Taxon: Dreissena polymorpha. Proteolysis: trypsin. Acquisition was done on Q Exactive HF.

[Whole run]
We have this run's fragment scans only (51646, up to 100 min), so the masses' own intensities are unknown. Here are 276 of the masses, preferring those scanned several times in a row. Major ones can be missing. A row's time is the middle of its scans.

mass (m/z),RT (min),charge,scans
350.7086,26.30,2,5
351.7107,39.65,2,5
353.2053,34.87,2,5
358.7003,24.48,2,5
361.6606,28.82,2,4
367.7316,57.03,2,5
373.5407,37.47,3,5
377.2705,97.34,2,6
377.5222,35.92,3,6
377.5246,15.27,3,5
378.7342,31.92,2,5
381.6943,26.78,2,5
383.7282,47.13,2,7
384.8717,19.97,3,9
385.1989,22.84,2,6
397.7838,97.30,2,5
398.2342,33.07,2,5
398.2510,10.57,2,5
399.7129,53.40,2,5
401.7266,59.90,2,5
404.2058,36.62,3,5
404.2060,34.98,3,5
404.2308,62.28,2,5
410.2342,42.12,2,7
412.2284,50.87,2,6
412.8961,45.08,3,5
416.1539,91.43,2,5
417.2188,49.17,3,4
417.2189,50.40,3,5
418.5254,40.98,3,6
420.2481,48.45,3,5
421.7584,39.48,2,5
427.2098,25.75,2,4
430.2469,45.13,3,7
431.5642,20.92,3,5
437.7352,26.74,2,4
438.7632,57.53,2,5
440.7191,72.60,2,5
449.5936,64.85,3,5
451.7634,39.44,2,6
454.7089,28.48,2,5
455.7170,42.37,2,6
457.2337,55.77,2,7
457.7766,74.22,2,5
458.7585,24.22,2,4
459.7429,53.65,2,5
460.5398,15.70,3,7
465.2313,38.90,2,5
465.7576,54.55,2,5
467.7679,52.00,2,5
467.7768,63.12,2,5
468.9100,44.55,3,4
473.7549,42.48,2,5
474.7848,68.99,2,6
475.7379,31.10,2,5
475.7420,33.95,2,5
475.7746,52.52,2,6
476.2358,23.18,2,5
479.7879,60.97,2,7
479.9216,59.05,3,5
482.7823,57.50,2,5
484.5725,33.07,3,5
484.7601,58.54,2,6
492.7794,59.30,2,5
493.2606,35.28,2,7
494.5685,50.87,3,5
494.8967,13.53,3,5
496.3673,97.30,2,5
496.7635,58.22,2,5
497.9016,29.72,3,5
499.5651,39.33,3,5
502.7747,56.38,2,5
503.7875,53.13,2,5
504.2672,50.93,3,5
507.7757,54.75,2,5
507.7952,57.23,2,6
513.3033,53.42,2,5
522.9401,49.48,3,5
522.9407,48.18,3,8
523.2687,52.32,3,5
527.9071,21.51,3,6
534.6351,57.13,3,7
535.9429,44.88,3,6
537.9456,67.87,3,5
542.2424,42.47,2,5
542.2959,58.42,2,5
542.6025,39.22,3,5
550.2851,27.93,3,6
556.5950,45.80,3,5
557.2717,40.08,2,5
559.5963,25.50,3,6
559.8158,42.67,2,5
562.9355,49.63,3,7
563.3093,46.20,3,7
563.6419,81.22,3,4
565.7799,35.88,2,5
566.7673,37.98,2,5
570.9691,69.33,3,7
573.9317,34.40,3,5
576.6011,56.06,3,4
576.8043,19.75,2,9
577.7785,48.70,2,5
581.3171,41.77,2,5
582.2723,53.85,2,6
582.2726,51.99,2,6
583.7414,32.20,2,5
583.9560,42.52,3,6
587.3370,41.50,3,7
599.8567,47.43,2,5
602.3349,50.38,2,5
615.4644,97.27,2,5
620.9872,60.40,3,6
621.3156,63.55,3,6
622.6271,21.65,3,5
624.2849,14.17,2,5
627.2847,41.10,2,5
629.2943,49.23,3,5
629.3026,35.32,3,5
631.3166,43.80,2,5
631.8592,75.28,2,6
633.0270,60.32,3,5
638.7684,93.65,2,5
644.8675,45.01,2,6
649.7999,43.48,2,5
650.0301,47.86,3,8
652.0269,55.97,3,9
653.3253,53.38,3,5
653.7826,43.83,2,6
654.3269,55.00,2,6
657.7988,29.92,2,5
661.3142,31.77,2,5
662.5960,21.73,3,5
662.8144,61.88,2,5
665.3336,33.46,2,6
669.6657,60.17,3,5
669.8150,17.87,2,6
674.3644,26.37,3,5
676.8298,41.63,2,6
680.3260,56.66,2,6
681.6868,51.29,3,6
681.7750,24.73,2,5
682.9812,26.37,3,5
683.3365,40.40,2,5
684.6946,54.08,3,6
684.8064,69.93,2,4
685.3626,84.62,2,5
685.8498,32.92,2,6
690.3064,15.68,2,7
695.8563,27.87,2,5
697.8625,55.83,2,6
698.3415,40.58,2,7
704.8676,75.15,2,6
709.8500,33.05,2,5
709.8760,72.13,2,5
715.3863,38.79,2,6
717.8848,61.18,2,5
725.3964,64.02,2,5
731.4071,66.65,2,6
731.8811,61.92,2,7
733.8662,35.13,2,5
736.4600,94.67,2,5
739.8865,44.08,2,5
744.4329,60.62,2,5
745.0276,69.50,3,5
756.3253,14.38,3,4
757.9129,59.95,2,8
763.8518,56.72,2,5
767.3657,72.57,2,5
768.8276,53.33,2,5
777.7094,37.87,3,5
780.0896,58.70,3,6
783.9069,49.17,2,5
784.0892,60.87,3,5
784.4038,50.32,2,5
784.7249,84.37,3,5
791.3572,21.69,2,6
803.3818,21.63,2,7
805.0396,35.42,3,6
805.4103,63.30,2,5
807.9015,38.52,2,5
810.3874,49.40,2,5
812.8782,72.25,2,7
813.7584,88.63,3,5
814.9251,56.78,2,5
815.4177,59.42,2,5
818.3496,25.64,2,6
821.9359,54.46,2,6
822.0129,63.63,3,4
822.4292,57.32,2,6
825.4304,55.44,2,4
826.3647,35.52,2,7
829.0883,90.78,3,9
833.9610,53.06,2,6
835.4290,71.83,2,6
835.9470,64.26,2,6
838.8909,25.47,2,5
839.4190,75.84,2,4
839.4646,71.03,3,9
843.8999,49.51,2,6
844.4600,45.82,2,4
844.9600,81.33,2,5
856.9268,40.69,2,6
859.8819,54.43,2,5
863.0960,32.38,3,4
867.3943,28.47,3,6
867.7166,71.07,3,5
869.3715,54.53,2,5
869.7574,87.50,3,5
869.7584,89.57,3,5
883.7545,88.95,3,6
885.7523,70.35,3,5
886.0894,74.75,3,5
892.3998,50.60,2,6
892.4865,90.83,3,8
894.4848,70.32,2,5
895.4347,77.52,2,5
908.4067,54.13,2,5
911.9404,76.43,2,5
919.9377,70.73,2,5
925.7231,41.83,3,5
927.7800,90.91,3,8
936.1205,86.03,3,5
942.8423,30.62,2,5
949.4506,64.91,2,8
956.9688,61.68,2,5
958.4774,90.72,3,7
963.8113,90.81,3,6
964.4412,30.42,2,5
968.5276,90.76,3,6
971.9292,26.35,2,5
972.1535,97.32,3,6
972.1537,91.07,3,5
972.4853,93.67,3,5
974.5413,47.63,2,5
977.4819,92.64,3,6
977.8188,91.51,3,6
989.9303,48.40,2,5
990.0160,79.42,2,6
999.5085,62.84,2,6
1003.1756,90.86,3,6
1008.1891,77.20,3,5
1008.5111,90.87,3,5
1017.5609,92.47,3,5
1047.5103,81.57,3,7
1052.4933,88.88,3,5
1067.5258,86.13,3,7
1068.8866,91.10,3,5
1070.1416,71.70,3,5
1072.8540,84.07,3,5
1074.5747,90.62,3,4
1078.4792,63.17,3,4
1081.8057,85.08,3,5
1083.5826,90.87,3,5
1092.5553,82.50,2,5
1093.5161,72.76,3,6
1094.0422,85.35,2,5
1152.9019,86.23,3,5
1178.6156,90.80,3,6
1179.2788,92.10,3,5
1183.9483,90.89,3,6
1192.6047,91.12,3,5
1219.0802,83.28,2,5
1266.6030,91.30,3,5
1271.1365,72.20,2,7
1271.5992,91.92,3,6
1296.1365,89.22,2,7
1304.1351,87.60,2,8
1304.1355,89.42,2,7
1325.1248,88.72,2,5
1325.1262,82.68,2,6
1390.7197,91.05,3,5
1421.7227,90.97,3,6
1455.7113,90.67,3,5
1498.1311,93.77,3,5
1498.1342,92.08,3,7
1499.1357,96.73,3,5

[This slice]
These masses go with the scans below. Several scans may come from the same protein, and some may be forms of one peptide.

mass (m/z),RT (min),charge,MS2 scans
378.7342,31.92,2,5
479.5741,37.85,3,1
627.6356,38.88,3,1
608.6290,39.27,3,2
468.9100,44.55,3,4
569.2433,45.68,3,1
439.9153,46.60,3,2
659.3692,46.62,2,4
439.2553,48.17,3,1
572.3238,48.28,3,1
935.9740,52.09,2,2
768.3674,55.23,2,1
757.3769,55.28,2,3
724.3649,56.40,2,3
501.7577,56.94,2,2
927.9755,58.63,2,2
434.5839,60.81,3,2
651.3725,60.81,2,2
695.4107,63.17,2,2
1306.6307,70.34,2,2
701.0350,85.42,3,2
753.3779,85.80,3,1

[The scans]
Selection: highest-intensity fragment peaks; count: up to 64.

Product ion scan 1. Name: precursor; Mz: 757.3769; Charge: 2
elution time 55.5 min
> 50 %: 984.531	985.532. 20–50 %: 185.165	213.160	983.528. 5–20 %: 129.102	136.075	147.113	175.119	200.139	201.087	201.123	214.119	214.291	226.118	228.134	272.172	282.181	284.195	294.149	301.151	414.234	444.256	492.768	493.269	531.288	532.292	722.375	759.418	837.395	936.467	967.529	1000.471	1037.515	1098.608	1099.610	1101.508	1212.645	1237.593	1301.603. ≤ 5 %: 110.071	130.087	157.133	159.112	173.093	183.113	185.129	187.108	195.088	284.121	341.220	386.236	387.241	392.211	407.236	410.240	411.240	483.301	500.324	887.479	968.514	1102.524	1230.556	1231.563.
Proposed peptides: {"VLAETYDSDLIM(ox)K": 0.99}
Source protein: Vitellogenin domain-containing protein (DPMN_192633, A0A9D4BFA6)
Matched peaks: y1-18 (129.102), y1-17 (130.087), imm(Y) (136.075), y1 (147.113), a2 (185.165), b2 (213.160), b3 (284.195), y2 (294.149), y3 (407.236), y6 (722.375), y7 (837.395), y8-64 (936.467), y8 (1000.471), y9-64 (1037.515), y9 (1101.508), y10 (1230.556), y10 13C (1231.563), y11-64 (1237.593), y11 (1301.603)

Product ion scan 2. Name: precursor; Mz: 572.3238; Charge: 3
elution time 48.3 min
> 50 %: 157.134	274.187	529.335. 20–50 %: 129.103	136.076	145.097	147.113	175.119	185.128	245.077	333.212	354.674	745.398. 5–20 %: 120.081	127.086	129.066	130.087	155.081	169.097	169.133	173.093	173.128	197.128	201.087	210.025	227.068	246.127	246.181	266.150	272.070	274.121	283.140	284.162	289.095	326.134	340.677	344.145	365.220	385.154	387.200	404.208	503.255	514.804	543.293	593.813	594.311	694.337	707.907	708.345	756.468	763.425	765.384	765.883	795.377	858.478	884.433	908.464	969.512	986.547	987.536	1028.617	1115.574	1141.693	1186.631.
Proposed peptides: {"ATQC(cam)LLSK(cam)NIPVSVK": 0.75, "something unlisted": 0.25}
Source protein: Vitellogenin domain-containing protein (DPMN_192633, A0A9D4BFA6), if the peptide is right
Matched peaks: y1-18 (129.103), y1-17 (130.087), a2 (145.097), y1 (147.113), b2-18 (155.081), b2 (173.093), y2 (246.181), int PVS-18 (266.150), b3-18 (283.140), int PVS (284.162), y3 (333.212), int SK(cam)N (387.200), y9^2+ (514.804), y5 (529.335), b10^2+ (593.813), b10^2+ 13C (594.311), y12^2+ (707.907), y7 (756.468), y13-17^2+ (763.425), y9 (1028.617), y10 (1141.693), b10 (1186.631)

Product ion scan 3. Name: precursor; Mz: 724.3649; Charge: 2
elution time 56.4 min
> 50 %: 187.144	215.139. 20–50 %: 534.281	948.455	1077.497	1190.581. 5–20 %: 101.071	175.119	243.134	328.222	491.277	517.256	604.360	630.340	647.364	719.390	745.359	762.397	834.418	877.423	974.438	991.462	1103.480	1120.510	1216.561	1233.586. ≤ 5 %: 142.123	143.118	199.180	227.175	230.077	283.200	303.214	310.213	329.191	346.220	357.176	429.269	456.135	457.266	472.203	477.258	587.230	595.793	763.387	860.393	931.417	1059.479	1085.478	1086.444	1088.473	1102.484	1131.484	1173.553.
Proposed peptides: {"TLLENDDLGMK(carb)R": 0.90}
Source protein: Vitellogenin domain-containing protein (DPMN_192633, A0A9D4BFA6)
Matched peaks: y1 (175.119), a2 (187.144), int LL-28 (199.180), b2 (215.139), int LL (227.175), int ND (230.077), int LE (243.134), b3-18 (310.213), b3 (328.222), y2-17 (329.191), y2 (346.220), int LEN (357.176), a4 (429.269), b4 (457.266), int LEND (472.203), y3 (477.258), y4-17 (517.256), y4 (534.281), y5-17 (630.340), y5 (647.364), y6-17 (745.359), y6 (762.397), y7-17 (860.393), y7 (877.423), y8-17 (974.438), y8 (991.462), b10-17 (1085.478), y9-18 (1102.484), y9-17 (1103.480), y9 (1120.510), y10-17 (1216.561), y10 (1233.586)

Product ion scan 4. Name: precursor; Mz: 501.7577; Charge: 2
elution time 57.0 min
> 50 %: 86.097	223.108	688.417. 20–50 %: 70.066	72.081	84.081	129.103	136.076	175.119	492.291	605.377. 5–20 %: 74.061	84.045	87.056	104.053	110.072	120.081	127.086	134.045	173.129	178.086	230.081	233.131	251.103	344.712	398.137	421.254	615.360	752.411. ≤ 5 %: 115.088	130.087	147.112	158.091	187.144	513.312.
Proposed peptides: {"SYM(ox)LAFVR": 0.99}
Source protein: Vitellogenin domain-containing protein (DPMN_192633, A0A9D4BFA6)
Matched peaks: imm(V) (72.081), imm(L/I) (86.097), imm(M) (104.053), imm(F) (120.081), imm(Y) (136.076), y1-17 (158.091), y1 (175.119), a2 (223.108), b2 (251.103), b3 (398.137), y3 (421.254), y4 (492.291), y5 (605.377), y6-64 (688.417), y6 (752.411)

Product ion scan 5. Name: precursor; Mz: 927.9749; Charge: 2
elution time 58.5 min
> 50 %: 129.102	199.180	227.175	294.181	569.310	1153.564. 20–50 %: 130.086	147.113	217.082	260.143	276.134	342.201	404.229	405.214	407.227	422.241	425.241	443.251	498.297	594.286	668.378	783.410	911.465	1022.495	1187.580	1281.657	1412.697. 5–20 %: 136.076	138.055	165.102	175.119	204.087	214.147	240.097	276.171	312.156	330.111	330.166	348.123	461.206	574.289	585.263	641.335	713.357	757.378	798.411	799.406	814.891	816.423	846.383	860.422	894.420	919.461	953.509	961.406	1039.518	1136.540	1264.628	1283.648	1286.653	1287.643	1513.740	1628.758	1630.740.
Proposed peptides: {"LIDTMKNQQDVFQFK": 0.99}
Source protein: Vitellogenin domain-containing protein (DPMN_192633, A0A9D4BFA6)
Matched peaks: y1-18 (129.102), y1-17 (130.086), y1 (147.113), a2 (199.180), int DT (217.082), b2 (227.175), int MK (260.143), int FQ (276.134), y2-18 (276.171), y2 (294.181), int IDT-18 (312.156), int DTM-18 (330.111), int IDT (330.166), b3 (342.201), int DTM (348.123), y3-18 (404.229), y3-17 (405.214), y3 (422.241), b4-18 (425.241), b4 (443.251), int IDTM (461.206), y4 (569.310), b5 (574.289), b10^2+ (594.286), y10^2+ (641.335), y5 (668.378), y12^2+ (757.378), y6 (783.410), b7-18 (798.411), b7-17 (799.406), y13^2+ (814.891), b7 (816.423), y7 (911.465), parent-17^2+ (919.461), y8-17 (1022.495), y8 (1039.518), y9-17 (1136.540), y9 (1153.564), b10 (1187.580), y10-17 (1264.628), y10 (1281.657), b11 (1286.653), y11 (1412.697), y12 (1513.740), y13 (1628.758)

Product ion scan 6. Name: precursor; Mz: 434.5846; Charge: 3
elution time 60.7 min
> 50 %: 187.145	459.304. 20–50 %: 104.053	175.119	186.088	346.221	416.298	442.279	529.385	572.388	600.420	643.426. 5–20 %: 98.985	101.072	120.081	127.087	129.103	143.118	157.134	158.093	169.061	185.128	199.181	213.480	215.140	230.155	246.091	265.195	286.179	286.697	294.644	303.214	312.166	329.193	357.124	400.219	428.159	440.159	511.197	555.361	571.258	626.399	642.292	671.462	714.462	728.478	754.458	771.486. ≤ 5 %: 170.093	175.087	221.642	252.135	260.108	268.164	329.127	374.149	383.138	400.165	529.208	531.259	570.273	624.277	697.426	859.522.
Proposed peptides: {"TIANMGAALIK(carb)R": 0.90}
Source protein: Vitellogenin domain-containing protein (DPMN_192633, A0A9D4BFA6)
Matched peaks: imm(M) (104.053), int IA-28 (157.134), y1-17 (158.093), y1 (175.119), int IA (185.128), int AN (186.088), a2 (187.145), b2 (215.140), y3-17^2+ (221.642), y3^2+ (230.155), int NM (246.091), int MGA (260.108), b3-18 (268.164), b3 (286.179), y4^2+ (286.697), y2-17 (329.193), y2 (346.221), int ANMG (374.149), b4 (400.219), y3-17 (442.279), y3 (459.304), b5 (531.259), y4-17 (555.361), b6-18 (570.273), b6-17 (571.258), y4 (572.388), y5-17 (626.399), b7-17 (642.292), y5 (643.426), y6 (714.462), y7-17 (754.458), y7 (771.486)

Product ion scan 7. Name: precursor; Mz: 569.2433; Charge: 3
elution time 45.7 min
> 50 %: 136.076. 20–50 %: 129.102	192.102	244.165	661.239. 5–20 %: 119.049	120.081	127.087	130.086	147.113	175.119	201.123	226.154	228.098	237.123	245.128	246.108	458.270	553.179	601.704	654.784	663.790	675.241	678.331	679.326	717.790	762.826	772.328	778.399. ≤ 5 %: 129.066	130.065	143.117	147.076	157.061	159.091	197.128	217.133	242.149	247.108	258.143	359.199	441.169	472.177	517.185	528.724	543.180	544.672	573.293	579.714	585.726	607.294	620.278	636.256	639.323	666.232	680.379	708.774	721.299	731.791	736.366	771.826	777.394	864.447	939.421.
Proposed peptides: {"YTDSHYGQDPFIPK with a calcium ion in place of two protons (+37.947 Da); the site is not settled": 0.90}
Source protein: Vitellogenin domain-containing protein (DPMN_192633, A0A9D4BFA6)
Matched peaks: imm(F) (120.081), y1-18 (129.102), y1-17 (130.086), imm(Y) (136.076), y1 (147.113), int PF-28 (217.133), y2-18 (226.154), a2 (237.123), y2 (244.165), int PF (245.128), b2-18 (247.108), int TDSH (441.169), b9-17^2+ (544.672), b9^2+ (553.179), b10^2+ (601.704), y10^2+ (620.278), y11-18^2+ (654.784), y11^2+ (663.790), b11-18^2+ (666.232), b11^2+ (675.241), y12^2+ (721.299), b12^2+ (731.791), y13-18^2+ (762.826), y13^2+ (771.826), y8 (939.421)

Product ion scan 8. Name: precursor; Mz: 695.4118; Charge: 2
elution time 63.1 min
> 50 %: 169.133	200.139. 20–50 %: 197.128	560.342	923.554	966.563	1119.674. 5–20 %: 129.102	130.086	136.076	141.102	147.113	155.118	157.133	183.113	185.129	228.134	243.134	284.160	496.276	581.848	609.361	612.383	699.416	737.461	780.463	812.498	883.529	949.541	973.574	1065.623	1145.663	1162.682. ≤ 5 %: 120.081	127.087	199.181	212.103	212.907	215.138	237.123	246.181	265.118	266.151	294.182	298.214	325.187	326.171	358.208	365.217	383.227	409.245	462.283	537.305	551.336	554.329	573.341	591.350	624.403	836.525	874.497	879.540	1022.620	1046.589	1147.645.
Proposed peptides: unidentified

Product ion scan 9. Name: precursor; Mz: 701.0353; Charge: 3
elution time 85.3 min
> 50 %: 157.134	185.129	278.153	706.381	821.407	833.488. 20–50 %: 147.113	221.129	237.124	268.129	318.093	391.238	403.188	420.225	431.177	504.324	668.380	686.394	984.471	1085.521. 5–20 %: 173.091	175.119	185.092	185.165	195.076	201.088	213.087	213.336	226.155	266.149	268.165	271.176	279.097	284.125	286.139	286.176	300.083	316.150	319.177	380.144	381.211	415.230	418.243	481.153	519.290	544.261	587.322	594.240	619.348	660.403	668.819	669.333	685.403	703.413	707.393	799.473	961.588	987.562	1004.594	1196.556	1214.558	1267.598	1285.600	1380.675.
Proposed peptides: {"ALTFK(carb)VLAETYDSDLIMK": 0.90}
Source protein: Vitellogenin domain-containing protein (DPMN_192633, A0A9D4BFA6)
Matched peaks: y1 (147.113), a2 (157.134), int AE-28 (173.091), b2 (185.129), int AE (201.088), b3-18 (268.165), int K(carb)V (271.176), y2 (278.153), int YD (279.097), b3 (286.176), int DSD-18 (300.083), int SDL (316.150), int DSD (318.093), int FK(carb) (319.177), int TYD (380.144), y3 (391.238), b4-18 (415.230), int FK(carb)V (418.243), int TFK(carb) (420.225), int DSDL (431.177), int YDSD (481.153), y4 (504.324), int TFK(carb)V (519.290), b5-17 (587.322), y5 (619.348), b6-18 (685.403), b6-17 (686.394), b6 (703.413), y6 (706.381), b7-17 (799.473), y7 (821.407), y8 (984.471), y9 (1085.521), y10-18 (1196.556), y10 (1214.558), y11-18 (1267.598), y11 (1285.600), y12-18 (1380.675)

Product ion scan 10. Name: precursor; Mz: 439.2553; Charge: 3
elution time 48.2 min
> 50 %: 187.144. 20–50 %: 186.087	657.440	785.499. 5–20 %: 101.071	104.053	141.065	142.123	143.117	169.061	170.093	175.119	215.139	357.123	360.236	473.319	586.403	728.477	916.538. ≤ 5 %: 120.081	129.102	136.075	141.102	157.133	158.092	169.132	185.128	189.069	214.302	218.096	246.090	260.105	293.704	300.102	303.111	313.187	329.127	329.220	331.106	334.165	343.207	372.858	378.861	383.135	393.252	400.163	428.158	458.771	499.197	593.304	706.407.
Relative to scan 6, the neutral mass is about 14.01 Da heavier. Shared peaks include that scan's b2 and y1. Moved by the same mass, divided by the ion's charge: scan 6's y2 to 360.236, y3 to 473.319, y4 to 586.403, y4^2+ to 293.704, y5 to 657.440.
Proposed peptides: {"TIANMGAALIK(cam)R": 0.90}
Source protein: Vitellogenin domain-containing protein (DPMN_192633, A0A9D4BFA6)
Matched peaks: imm(M) (104.053), int IA-28 (157.133), y1-17 (158.092), y1 (175.119), int IA (185.128), int AN (186.087), a2 (187.144), int MG (189.069), b2 (215.139), int NM-28 (218.096), int NM (246.090), int MGA (260.105), y4^2+ (293.704), int NMG (303.111), int GAAL (313.187), y5^2+ (329.220), y2-17 (343.207), y2 (360.236), y7^2+ (393.252), y8^2+ (458.771), y3 (473.319), y4 (586.403), y5 (657.440), y6 (728.477), y7 (785.499), y8 (916.538)

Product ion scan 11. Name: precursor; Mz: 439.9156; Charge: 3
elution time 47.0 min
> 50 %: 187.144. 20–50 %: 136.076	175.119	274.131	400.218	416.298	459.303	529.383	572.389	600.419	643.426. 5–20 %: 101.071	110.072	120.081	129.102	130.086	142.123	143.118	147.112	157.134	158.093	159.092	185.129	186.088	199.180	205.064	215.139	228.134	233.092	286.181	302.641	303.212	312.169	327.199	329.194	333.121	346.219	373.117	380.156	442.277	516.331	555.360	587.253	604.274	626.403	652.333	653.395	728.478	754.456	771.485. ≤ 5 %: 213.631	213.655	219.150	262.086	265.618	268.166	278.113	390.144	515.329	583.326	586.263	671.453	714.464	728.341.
Against scan 6, the neutral mass is about 15.99 Da heavier. Recurring here: that scan's b4, y1, y2, y3, y4, y5, y6 and y7.
Proposed peptides: {"TIANM(ox)GAALIK(carb)R": 0.90}
Source protein: Vitellogenin domain-containing protein (DPMN_192633, A0A9D4BFA6)
Matched peaks: int IA-28 (157.134), y1-17 (158.093), y1 (175.119), int IA (185.129), int AN (186.088), a2 (187.144), int M(ox)G (205.064), b2 (215.139), int NM(ox) (262.086), b3-18 (268.166), y2-17 (329.194), int ANM(ox) (333.121), y2 (346.219), int ANM(ox)G (390.144), b4 (400.218), y3-17 (442.277), y3 (459.303), y4-17 (555.360), y4 (572.389), b6-18 (586.263), b6-17 (587.253), b6 (604.274), y5-17 (626.403), y5 (643.426), y6 (714.464), b8-18 (728.341), y7-17 (754.456), y7 (771.485)

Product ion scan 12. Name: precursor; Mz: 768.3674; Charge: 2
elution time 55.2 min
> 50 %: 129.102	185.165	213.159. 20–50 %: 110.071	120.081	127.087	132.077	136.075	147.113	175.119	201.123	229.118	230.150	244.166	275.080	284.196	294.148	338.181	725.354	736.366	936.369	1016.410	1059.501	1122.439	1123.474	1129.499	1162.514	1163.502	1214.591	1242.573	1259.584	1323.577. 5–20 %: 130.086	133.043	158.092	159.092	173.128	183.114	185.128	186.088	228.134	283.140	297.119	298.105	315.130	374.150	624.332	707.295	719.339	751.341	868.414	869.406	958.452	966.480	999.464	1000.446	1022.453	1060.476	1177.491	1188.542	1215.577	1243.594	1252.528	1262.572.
Against scan 1, the neutral mass is about 21.98 Da heavier. The peaks in common include scan 1's b2, b3, y1 and y2. Shifted by that mass: scan 1's y8 to 1022.453, y9 to 1123.474, y10 to 1252.528, y11 to 1323.577.
Proposed peptides: {"VLAETYDSDLIM(ox)K plus a sodium ion in place of a proton (+21.982 Da), site not determined": 0.90}
Source protein: Vitellogenin domain-containing protein (DPMN_192633, A0A9D4BFA6)
Matched peaks: y1-18 (129.102), y1-17 (130.086), imm(Y) (136.075), y1 (147.113), a2 (185.165), b2 (213.159), y2-64 (230.150), b3 (284.196), y2 (294.148), parent-64^2+ (736.366), y8-64 (958.452), b9 (1016.410), y8 (1022.453), y9-64 (1059.501), y9 (1123.474), b10 (1129.499), y10-64 (1188.542), a11 (1214.591), b11 (1242.573), y10 (1252.528), y11 (1323.577)

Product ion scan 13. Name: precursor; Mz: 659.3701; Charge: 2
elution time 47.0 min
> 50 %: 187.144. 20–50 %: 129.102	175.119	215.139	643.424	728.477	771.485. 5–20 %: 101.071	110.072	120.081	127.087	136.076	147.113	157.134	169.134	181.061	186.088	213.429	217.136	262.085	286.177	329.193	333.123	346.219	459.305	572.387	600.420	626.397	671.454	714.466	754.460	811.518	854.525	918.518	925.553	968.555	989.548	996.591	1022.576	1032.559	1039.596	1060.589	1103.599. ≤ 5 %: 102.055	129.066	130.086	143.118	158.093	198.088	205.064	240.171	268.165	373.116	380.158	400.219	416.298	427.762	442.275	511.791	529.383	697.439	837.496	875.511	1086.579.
The same neutral mass as scan 11, in a different charge state and at about the same time. The peaks in common include scan 11's b4, y1, y2, y3, y4, y5, y6 and y7.
Proposed peptides: {"TIANM(ox)GAALIK(carb)R": 0.90}
Source protein: Vitellogenin domain-containing protein (DPMN_192633, A0A9D4BFA6)
Matched peaks: int GA-28 (101.071), int GA (129.066), y1-17 (158.093), y1 (175.119), int AN (186.088), a2 (187.144), int M(ox)G (205.064), b2 (215.139), int NM(ox) (262.085), b3-18 (268.165), b3 (286.177), y2-17 (329.193), int ANM(ox) (333.123), y2 (346.219), b4 (400.219), y3-17 (442.275), y3 (459.305), y4 (572.387), y5-17 (626.397), y5 (643.424), y6-17 (697.439), y6 (714.466), y7-17 (754.460), y7 (771.485), y8-64 (854.525), y8 (918.518), y9 (1032.559), y10-64 (1039.596), y10-17 (1086.579), y10 (1103.599)

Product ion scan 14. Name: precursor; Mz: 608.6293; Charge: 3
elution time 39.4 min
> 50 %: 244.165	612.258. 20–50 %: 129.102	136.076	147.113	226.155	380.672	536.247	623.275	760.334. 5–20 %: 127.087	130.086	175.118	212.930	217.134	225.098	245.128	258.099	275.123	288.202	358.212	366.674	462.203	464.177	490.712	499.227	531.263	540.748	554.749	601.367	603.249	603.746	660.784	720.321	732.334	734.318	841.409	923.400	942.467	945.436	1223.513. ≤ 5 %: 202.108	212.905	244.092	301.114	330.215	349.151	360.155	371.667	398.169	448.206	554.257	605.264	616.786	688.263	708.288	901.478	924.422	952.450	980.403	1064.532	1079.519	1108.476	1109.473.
Relative to scan 7, the neutral mass is about 118.16 Da heavier. Shared peaks include scan 7's y1 and y2. Moved by the same mass, divided by the ion's charge: that scan's b9^2+ to 612.258 (b10^2+ here), b10^2+ to 660.784 (b11^2+ here), b11^2+ to 734.318 (b12^2+ here).
Proposed peptides: {"RYTDSHYGQDPFIPK": 0.99}
Source protein: Vitellogenin domain-containing protein (DPMN_192633, A0A9D4BFA6)
Matched peaks: y1-18 (129.102), y1-17 (130.086), imm(Y) (136.076), y1 (147.113), b3-18^2+ (202.108), int PF-28 (217.134), int SH (225.098), y2-18 (226.155), int QD (244.092), y2 (244.165), int PF (245.128), int GQD (301.114), int YGQ (349.151), int PFI (358.212), int DPF (360.155), b6-18^2+ (371.667), b6^2+ (380.672), int GQDP (398.169), b7^2+ (462.203), int YGQD (464.177), b8^2+ (490.712), b4 (536.247), b9^2+ (554.749), y5 (601.367), b10-18^2+ (603.249), b10-17^2+ (603.746), b5-18 (605.264), b10^2+ (612.258), b5 (623.275), b11^2+ (660.784), b12^2+ (734.318), b6 (760.334), y8 (901.478), b7 (923.400), y9 (1064.532), b9 (1108.476), b9 13C (1109.473), b10 (1223.513)

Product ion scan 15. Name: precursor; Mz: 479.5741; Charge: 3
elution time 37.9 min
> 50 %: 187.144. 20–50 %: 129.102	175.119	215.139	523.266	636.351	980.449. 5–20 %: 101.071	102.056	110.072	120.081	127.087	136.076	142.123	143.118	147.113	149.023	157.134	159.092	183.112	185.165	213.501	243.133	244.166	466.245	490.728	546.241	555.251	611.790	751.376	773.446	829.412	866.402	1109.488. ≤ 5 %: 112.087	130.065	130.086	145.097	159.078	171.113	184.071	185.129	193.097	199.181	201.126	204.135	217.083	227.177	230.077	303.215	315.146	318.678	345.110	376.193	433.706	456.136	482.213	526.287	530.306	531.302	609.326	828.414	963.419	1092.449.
Compared with scan 3, the neutral mass is about 11.01 Da lighter. Shared peaks include scan 3's b2 and y1. Moved by the same mass: scan 3's y3 to 466.245, y4 to 523.266, y5 to 636.351, y6 to 751.376, y7 to 866.402.
Proposed peptides: {"TLLENDDLGM(diox)KR": 0.90}
Source protein: Vitellogenin domain-containing protein (DPMN_192633, A0A9D4BFA6)
Matched peaks: imm(E) (102.056), imm(R-17) (112.087), int LG-28 (143.118), int LG (171.113), y1 (175.119), a2 (187.144), int LL-28 (199.181), b2 (215.139), int LL (227.177), int ND (230.077), int LE (243.133), y2 (303.215), y5^2+ (318.678), y6^2+ (376.193), y7^2+ (433.706), y3 (466.245), y8-17^2+ (482.213), y8^2+ (490.728), y4 (523.266), y9-18^2+ (546.241), y9^2+ (555.251), y10^2+ (611.790), y5 (636.351), y6 (751.376), y7 (866.402), y8-17 (963.419), y8 (980.449), y9 (1109.488)

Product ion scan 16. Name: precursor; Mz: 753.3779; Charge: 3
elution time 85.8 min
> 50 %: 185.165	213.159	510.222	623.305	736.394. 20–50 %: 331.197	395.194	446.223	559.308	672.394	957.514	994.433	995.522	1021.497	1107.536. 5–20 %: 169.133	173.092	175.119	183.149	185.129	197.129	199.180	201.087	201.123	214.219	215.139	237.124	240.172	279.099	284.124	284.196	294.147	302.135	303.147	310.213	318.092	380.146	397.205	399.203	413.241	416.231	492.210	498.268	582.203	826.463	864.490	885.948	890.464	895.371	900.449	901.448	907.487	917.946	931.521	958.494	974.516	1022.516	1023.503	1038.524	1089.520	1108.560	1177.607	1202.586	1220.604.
Against scan 1, this peptide measures about 744.37 Da heavier. Shared peaks include scan 1's b2, b3 and y2.
Proposed peptides: {"VLAETYDSDLIMK(carb)LIDTM(ox)K": 0.90}
Source protein: Vitellogenin domain-containing protein (DPMN_192633, A0A9D4BFA6)
Matched peaks: int AE-28 (173.092), int LA (185.129), a2 (185.165), int AE (201.087), b2 (213.159), int YD (279.099), int AET-18 (284.124), b3 (284.196), y2 (294.147), int AET (302.135), y5-18^2+ (303.147), int DSD (318.092), y3-64 (331.197), int TYD (380.146), y3 (395.194), b4 (413.241), int IMK(carb) (416.231), y4-64 (446.223), y4-18 (492.210), y4 (510.222), y5-64 (559.308), y5 (623.305), y6-64 (672.394), y6 (736.394), y7-17 (890.464), y7 (907.487), b9 (994.433), y8-17 (1021.497), y17^2+ (1023.503), y8 (1038.524), b10-18 (1089.520), b10 (1107.536), b11-18 (1202.586), b11 (1220.604)

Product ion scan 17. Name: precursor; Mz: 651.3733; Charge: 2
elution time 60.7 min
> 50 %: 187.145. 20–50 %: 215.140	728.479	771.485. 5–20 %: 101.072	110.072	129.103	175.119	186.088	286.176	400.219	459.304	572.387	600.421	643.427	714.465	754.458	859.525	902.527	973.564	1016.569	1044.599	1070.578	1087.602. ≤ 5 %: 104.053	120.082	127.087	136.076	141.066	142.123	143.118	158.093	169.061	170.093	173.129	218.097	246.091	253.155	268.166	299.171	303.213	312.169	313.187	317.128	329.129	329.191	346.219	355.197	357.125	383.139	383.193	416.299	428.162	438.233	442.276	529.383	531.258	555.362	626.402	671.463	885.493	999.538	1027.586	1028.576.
Same neutral mass as scan 6, at another charge and at about the same time. Shared peaks include scan 6's b5, y1, y2, y3, y4, y5, y6 and y7.
Proposed peptides: {"TIANMGAALIK(carb)R": 0.90}
Source protein: Vitellogenin domain-containing protein (DPMN_192633, A0A9D4BFA6)
Matched peaks: imm(M) (104.053), y1-17 (158.093), y1 (175.119), int AN (186.088), a2 (187.145), b2 (215.140), int NM-28 (218.097), int NM (246.091), b3-18 (268.166), b3 (286.176), int IAN (299.171), int GAAL (313.187), int ANM (317.128), y2-17 (329.191), y2 (346.219), b4-17 (383.193), b4 (400.219), y3-17 (442.276), y3 (459.304), b5 (531.258), y4-17 (555.362), y4 (572.387), y5-17 (626.402), y5 (643.427), y6 (714.465), y7-17 (754.458), y7 (771.485), y8-17 (885.493), y8 (902.527), y9-17 (999.538), y9 (1016.569), y10-17 (1070.578), y10 (1087.602)

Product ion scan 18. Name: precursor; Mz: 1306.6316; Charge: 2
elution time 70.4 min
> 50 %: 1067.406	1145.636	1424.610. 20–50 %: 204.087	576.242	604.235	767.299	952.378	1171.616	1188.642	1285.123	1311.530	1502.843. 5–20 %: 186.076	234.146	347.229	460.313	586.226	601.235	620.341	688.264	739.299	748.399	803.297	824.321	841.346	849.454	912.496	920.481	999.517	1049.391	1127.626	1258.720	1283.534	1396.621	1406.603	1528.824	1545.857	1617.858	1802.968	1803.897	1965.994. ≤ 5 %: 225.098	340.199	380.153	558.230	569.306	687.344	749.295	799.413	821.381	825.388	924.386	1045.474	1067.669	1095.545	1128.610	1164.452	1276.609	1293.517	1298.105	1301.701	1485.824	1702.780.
Proposed peptides: {"YTDSHYGQDPFIPK(carb)ATQC(cam)LLSK": 0.90}
Source protein: Vitellogenin domain-containing protein (DPMN_192633, A0A9D4BFA6)
Matched peaks: int SH (225.098), y2 (234.146), int PK(carb)A (340.199), y3 (347.229), y4 (460.313), int PK(carb)ATQ (569.306), a5 (576.242), b5-18 (586.226), b5 (604.235), y5 (620.341), a6 (739.299), y6 (748.399), b6-18 (749.295), b6 (767.299), b7 (824.321), y7 (849.454), y8 (920.481), a8 (924.386), b8 (952.378), b9-18 (1049.391), b9 (1067.406), b10 (1164.452), y10-17 (1171.616), y10 (1188.642), a11 (1283.534), b11-18 (1293.517), parent-17^2+ (1298.105), b11 (1311.530), a12 (1396.621), b12-18 (1406.603), b12 (1424.610), y13-17 (1528.824), y13 (1545.857)

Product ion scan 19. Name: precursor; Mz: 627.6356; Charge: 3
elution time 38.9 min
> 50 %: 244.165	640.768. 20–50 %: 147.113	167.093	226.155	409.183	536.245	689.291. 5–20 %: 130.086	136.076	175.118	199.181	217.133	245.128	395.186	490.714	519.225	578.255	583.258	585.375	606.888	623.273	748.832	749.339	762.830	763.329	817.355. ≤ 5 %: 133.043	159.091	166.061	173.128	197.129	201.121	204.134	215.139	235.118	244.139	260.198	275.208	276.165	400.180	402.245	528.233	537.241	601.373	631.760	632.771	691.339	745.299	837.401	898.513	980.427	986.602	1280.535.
Compared with scan 14, this peptide measures about 57.02 Da heavier. The peaks in common include scan 14's b4, b5, y1, y2 and y5. Moved by the same mass, divided by the ion's charge: scan 14's b6 to 817.355, b6^2+ to 409.183, b7 to 980.427, b7^2+ to 490.714, b8^2+ to 519.225.
Proposed peptides: {"RYTDSH(cam)YGQDPFIPK": 0.90}
Source protein: Vitellogenin domain-containing protein (DPMN_192633, A0A9D4BFA6)
Matched peaks: y1-17 (130.086), imm(Y) (136.076), y1 (147.113), int PF-28 (217.133), y2-18 (226.155), y2 (244.165), int PF (245.128), b6-18^2+ (400.180), b6^2+ (409.183), b7^2+ (490.714), b8^2+ (519.225), b4 (536.245), b9^2+ (583.258), y5 (601.373), b5 (623.273), b10-18^2+ (631.760), b10^2+ (640.768), b11^2+ (689.291), b12^2+ (762.830), b12^2+ 13C (763.329), b6 (817.355), b7 (980.427), b10 (1280.535)

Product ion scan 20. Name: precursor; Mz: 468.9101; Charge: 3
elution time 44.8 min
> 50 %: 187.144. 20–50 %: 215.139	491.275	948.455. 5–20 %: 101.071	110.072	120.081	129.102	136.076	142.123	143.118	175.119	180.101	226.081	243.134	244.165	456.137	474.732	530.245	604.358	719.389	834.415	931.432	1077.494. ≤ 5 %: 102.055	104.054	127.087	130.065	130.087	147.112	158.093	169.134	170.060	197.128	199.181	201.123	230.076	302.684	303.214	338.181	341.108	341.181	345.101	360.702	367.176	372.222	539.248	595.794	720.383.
Relative to scan 15, the neutral mass is about 31.99 Da lighter. Recurring here: scan 15's b2, y1 and y2. Moved by the same mass, divided by the ion's charge: scan 15's y4 to 491.275, y5 to 604.358, y5^2+ to 302.684, y6 to 719.389, y7 to 834.415.
Proposed peptides: {"TLLENDDLGMKR": 0.99}
Source protein: Vitellogenin domain-containing protein (DPMN_192633, A0A9D4BFA6)
Matched peaks: imm(E) (102.055), imm(M) (104.054), y1-17 (158.093), y1 (175.119), a2 (187.144), b2-18 (197.128), b2 (215.139), int ND (230.076), int LE (243.134), y5^2+ (302.684), y2 (303.214), y8^2+ (474.732), y4 (491.275), y9-18^2+ (530.245), y9^2+ (539.248), y10^2+ (595.794), y5 (604.358), y6 (719.389), y7 (834.415), y8-17 (931.432), y8 (948.455), y9 (1077.494)

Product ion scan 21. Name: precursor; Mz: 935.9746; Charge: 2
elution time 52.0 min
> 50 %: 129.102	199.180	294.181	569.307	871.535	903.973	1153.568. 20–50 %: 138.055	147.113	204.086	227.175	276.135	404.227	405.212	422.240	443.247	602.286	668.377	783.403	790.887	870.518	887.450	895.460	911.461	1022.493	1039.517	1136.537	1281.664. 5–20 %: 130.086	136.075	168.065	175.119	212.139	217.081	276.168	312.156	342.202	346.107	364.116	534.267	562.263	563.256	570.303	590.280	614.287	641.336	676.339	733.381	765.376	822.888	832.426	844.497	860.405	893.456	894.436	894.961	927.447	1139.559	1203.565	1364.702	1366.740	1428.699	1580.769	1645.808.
Against scan 5, the neutral mass is about 16.00 Da heavier. Shared peaks include that scan's y4, y5, y6, y7, y8, y9, y10 and y10^2+. Shifted by that mass, divided by the ion's charge: scan 5's b5 to 590.280, b7 to 832.426, b10 to 1203.565, b10^2+ to 602.286, y11 to 1428.699.
Proposed peptides: {"LIDTM(ox)KNQQDVFQFK": 0.99}
Source protein: Vitellogenin domain-containing protein (DPMN_192633, A0A9D4BFA6)
Matched peaks: y1-18 (129.102), y1-17 (130.086), y1 (147.113), a2 (199.180), int DT (217.081), b2 (227.175), int M(ox)K (276.135), y2-18 (276.168), y2 (294.181), b3 (342.202), int DTM(ox)-18 (346.107), int DTM(ox) (364.116), y3-18 (404.227), y3-17 (405.212), y3 (422.240), b4 (443.247), y4 (569.307), b5 (590.280), b10^2+ (602.286), y10^2+ (641.336), y5 (668.377), y12^2+ (765.376), y6 (783.403), y13-64^2+ (790.887), y13^2+ (822.888), b7 (832.426), y7-18 (893.456), y7-17 (894.436), parent-64^2+ (903.973), y7 (911.461), y8-17 (1022.493), y8 (1039.517), y9-17 (1136.537), y9 (1153.568), b10 (1203.565), y10 (1281.664), y11-64 (1364.702), y11 (1428.699), y13-64 (1580.769)

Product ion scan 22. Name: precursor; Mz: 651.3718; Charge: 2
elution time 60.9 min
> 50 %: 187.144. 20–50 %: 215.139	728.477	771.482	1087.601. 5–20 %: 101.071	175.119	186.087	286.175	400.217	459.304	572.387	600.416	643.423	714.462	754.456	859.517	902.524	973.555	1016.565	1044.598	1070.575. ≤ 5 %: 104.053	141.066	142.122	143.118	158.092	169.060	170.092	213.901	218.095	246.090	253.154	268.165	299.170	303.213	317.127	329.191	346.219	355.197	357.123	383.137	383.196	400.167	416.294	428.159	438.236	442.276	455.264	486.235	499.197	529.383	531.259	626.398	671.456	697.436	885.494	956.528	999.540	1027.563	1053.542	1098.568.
Same neutral mass as scan 6, at another charge and at about the same time. Recurring here: that scan's b5, y1, y2, y3, y4, y5, y6 and y7.
Proposed peptides: {"TIANMGAALIK(carb)R": 0.90}
Source protein: Vitellogenin domain-containing protein (DPMN_192633, A0A9D4BFA6)
Matched peaks: imm(M) (104.053), y1-17 (158.092), y1 (175.119), int AN (186.087), a2 (187.144), b2 (215.139), int NM-28 (218.095), int NM (246.090), b3-18 (268.165), b3 (286.175), int IAN (299.170), int ANM (317.127), y2-17 (329.191), y2 (346.219), b4-17 (383.196), b4 (400.217), y3-17 (442.276), y3 (459.304), b5 (531.259), y4 (572.387), y5-17 (626.398), y5 (643.423), y6-17 (697.436), y6 (714.462), y7-17 (754.456), y7 (771.482), y8-17 (885.494), y8 (902.524), b10 (956.528), y9-17 (999.540), y9 (1016.565), y10-17 (1070.575), y10 (1087.601)

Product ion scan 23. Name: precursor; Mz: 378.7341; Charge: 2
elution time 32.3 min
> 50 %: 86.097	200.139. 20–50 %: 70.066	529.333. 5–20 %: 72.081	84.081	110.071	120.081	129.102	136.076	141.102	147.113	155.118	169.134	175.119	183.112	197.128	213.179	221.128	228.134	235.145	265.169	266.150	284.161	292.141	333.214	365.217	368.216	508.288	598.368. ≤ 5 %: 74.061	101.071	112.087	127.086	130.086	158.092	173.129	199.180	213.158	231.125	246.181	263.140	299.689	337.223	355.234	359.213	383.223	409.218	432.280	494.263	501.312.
Proposed peptides: {"NIPVSVK": 0.85, "something unlisted": 0.15}
Source protein: Vitellogenin domain-containing protein (DPMN_192633, A0A9D4BFA6)
Matched peaks: imm(P) (70.066), imm(V) (72.081), imm(K-17) (84.081), imm(L/I) (86.097), y1-18 (129.102), y1-17 (130.086), y1 (147.113), int PV-28 (169.134), int PV (197.128), a2 (200.139), b2 (228.134), y2 (246.181), y5^2+ (265.169), int PVS-18 (266.150), int PVS (284.161), y3 (333.214), y4 (432.280), b5-17 (494.263), y5 (529.333)

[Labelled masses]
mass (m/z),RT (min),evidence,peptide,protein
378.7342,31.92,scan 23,NIPVSVK,Vitellogenin domain-containing protein (A0A9D4BFA6)
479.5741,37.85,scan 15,TLLENDDLGM(diox)KR,Vitellogenin domain-containing protein (A0A9D4BFA6)
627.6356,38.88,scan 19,RYTDSH(cam)YGQDPFIPK,Vitellogenin domain-containing protein (A0A9D4BFA6)
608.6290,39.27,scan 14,RYTDSHYGQDPFIPK,Vitellogenin domain-containing protein (A0A9D4BFA6)
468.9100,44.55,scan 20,TLLENDDLGMKR,Vitellogenin domain-containing protein (A0A9D4BFA6)
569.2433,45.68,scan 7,"YTDSHYGQDPFIPK plus a calcium ion in place of two protons (+37.947 Da), site not determined",Vitellogenin domain-containing protein (A0A9D4BFA6)
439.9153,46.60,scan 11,TIANM(ox)GAALIK(carb)R,Vitellogenin domain-containing protein (A0A9D4BFA6)
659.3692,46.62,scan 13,TIANM(ox)GAALIK(carb)R,Vitellogenin domain-containing protein (A0A9D4BFA6)
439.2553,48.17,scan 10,TIANMGAALIK(cam)R,Vitellogenin domain-containing protein (A0A9D4BFA6)
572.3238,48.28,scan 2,ATQC(cam)LLSK(cam)NIPVSVK (uncertain),"Vitellogenin domain-containing protein (A0A9D4BFA6), if the peptide is right"
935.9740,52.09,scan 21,LIDTM(ox)KNQQDVFQFK,Vitellogenin domain-containing protein (A0A9D4BFA6)
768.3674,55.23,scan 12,"VLAETYDSDLIM(ox)K and a sodium ion in place of a proton (+21.982 Da), position not fixed by the fragments",Vitellogenin domain-containing protein (A0A9D4BFA6)
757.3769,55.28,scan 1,VLAETYDSDLIM(ox)K,Vitellogenin domain-containing protein (A0A9D4BFA6)
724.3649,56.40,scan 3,TLLENDDLGMK(carb)R,Vitellogenin domain-containing protein (A0A9D4BFA6)
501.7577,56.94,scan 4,SYM(ox)LAFVR,Vitellogenin domain-containing protein (A0A9D4BFA6)
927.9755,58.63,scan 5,LIDTMKNQQDVFQFK,Vitellogenin domain-containing protein (A0A9D4BFA6)
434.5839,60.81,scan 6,TIANMGAALIK(carb)R,Vitellogenin domain-containing protein (A0A9D4BFA6)
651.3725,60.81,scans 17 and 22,TIANMGAALIK(carb)R,Vitellogenin domain-containing protein (A0A9D4BFA6)
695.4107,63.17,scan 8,unlabelled,-
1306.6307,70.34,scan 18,YTDSHYGQDPFIPK(carb)ATQC(cam)LLSK,Vitellogenin domain-containing protein (A0A9D4BFA6)
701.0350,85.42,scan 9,ALTFK(carb)VLAETYDSDLIMK,Vitellogenin domain-containing protein (A0A9D4BFA6)
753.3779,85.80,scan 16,VLAETYDSDLIMK(carb)LIDTM(ox)K,Vitellogenin domain-containing protein (A0A9D4BFA6)

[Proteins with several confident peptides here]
- Scans 1, 3, 4, 5, 6, 7, 9, 10, 11, 12, 13, 14, 15, 16, 17, 18, 19, 20, 21, 22 and 23: 11 peptides of Vitellogenin domain-containing protein (DPMN_192633, A0A9D4BFA6). These scans cover residues 517-557 and 599-651 of its 1555 residues. Scan 2 may belong here too.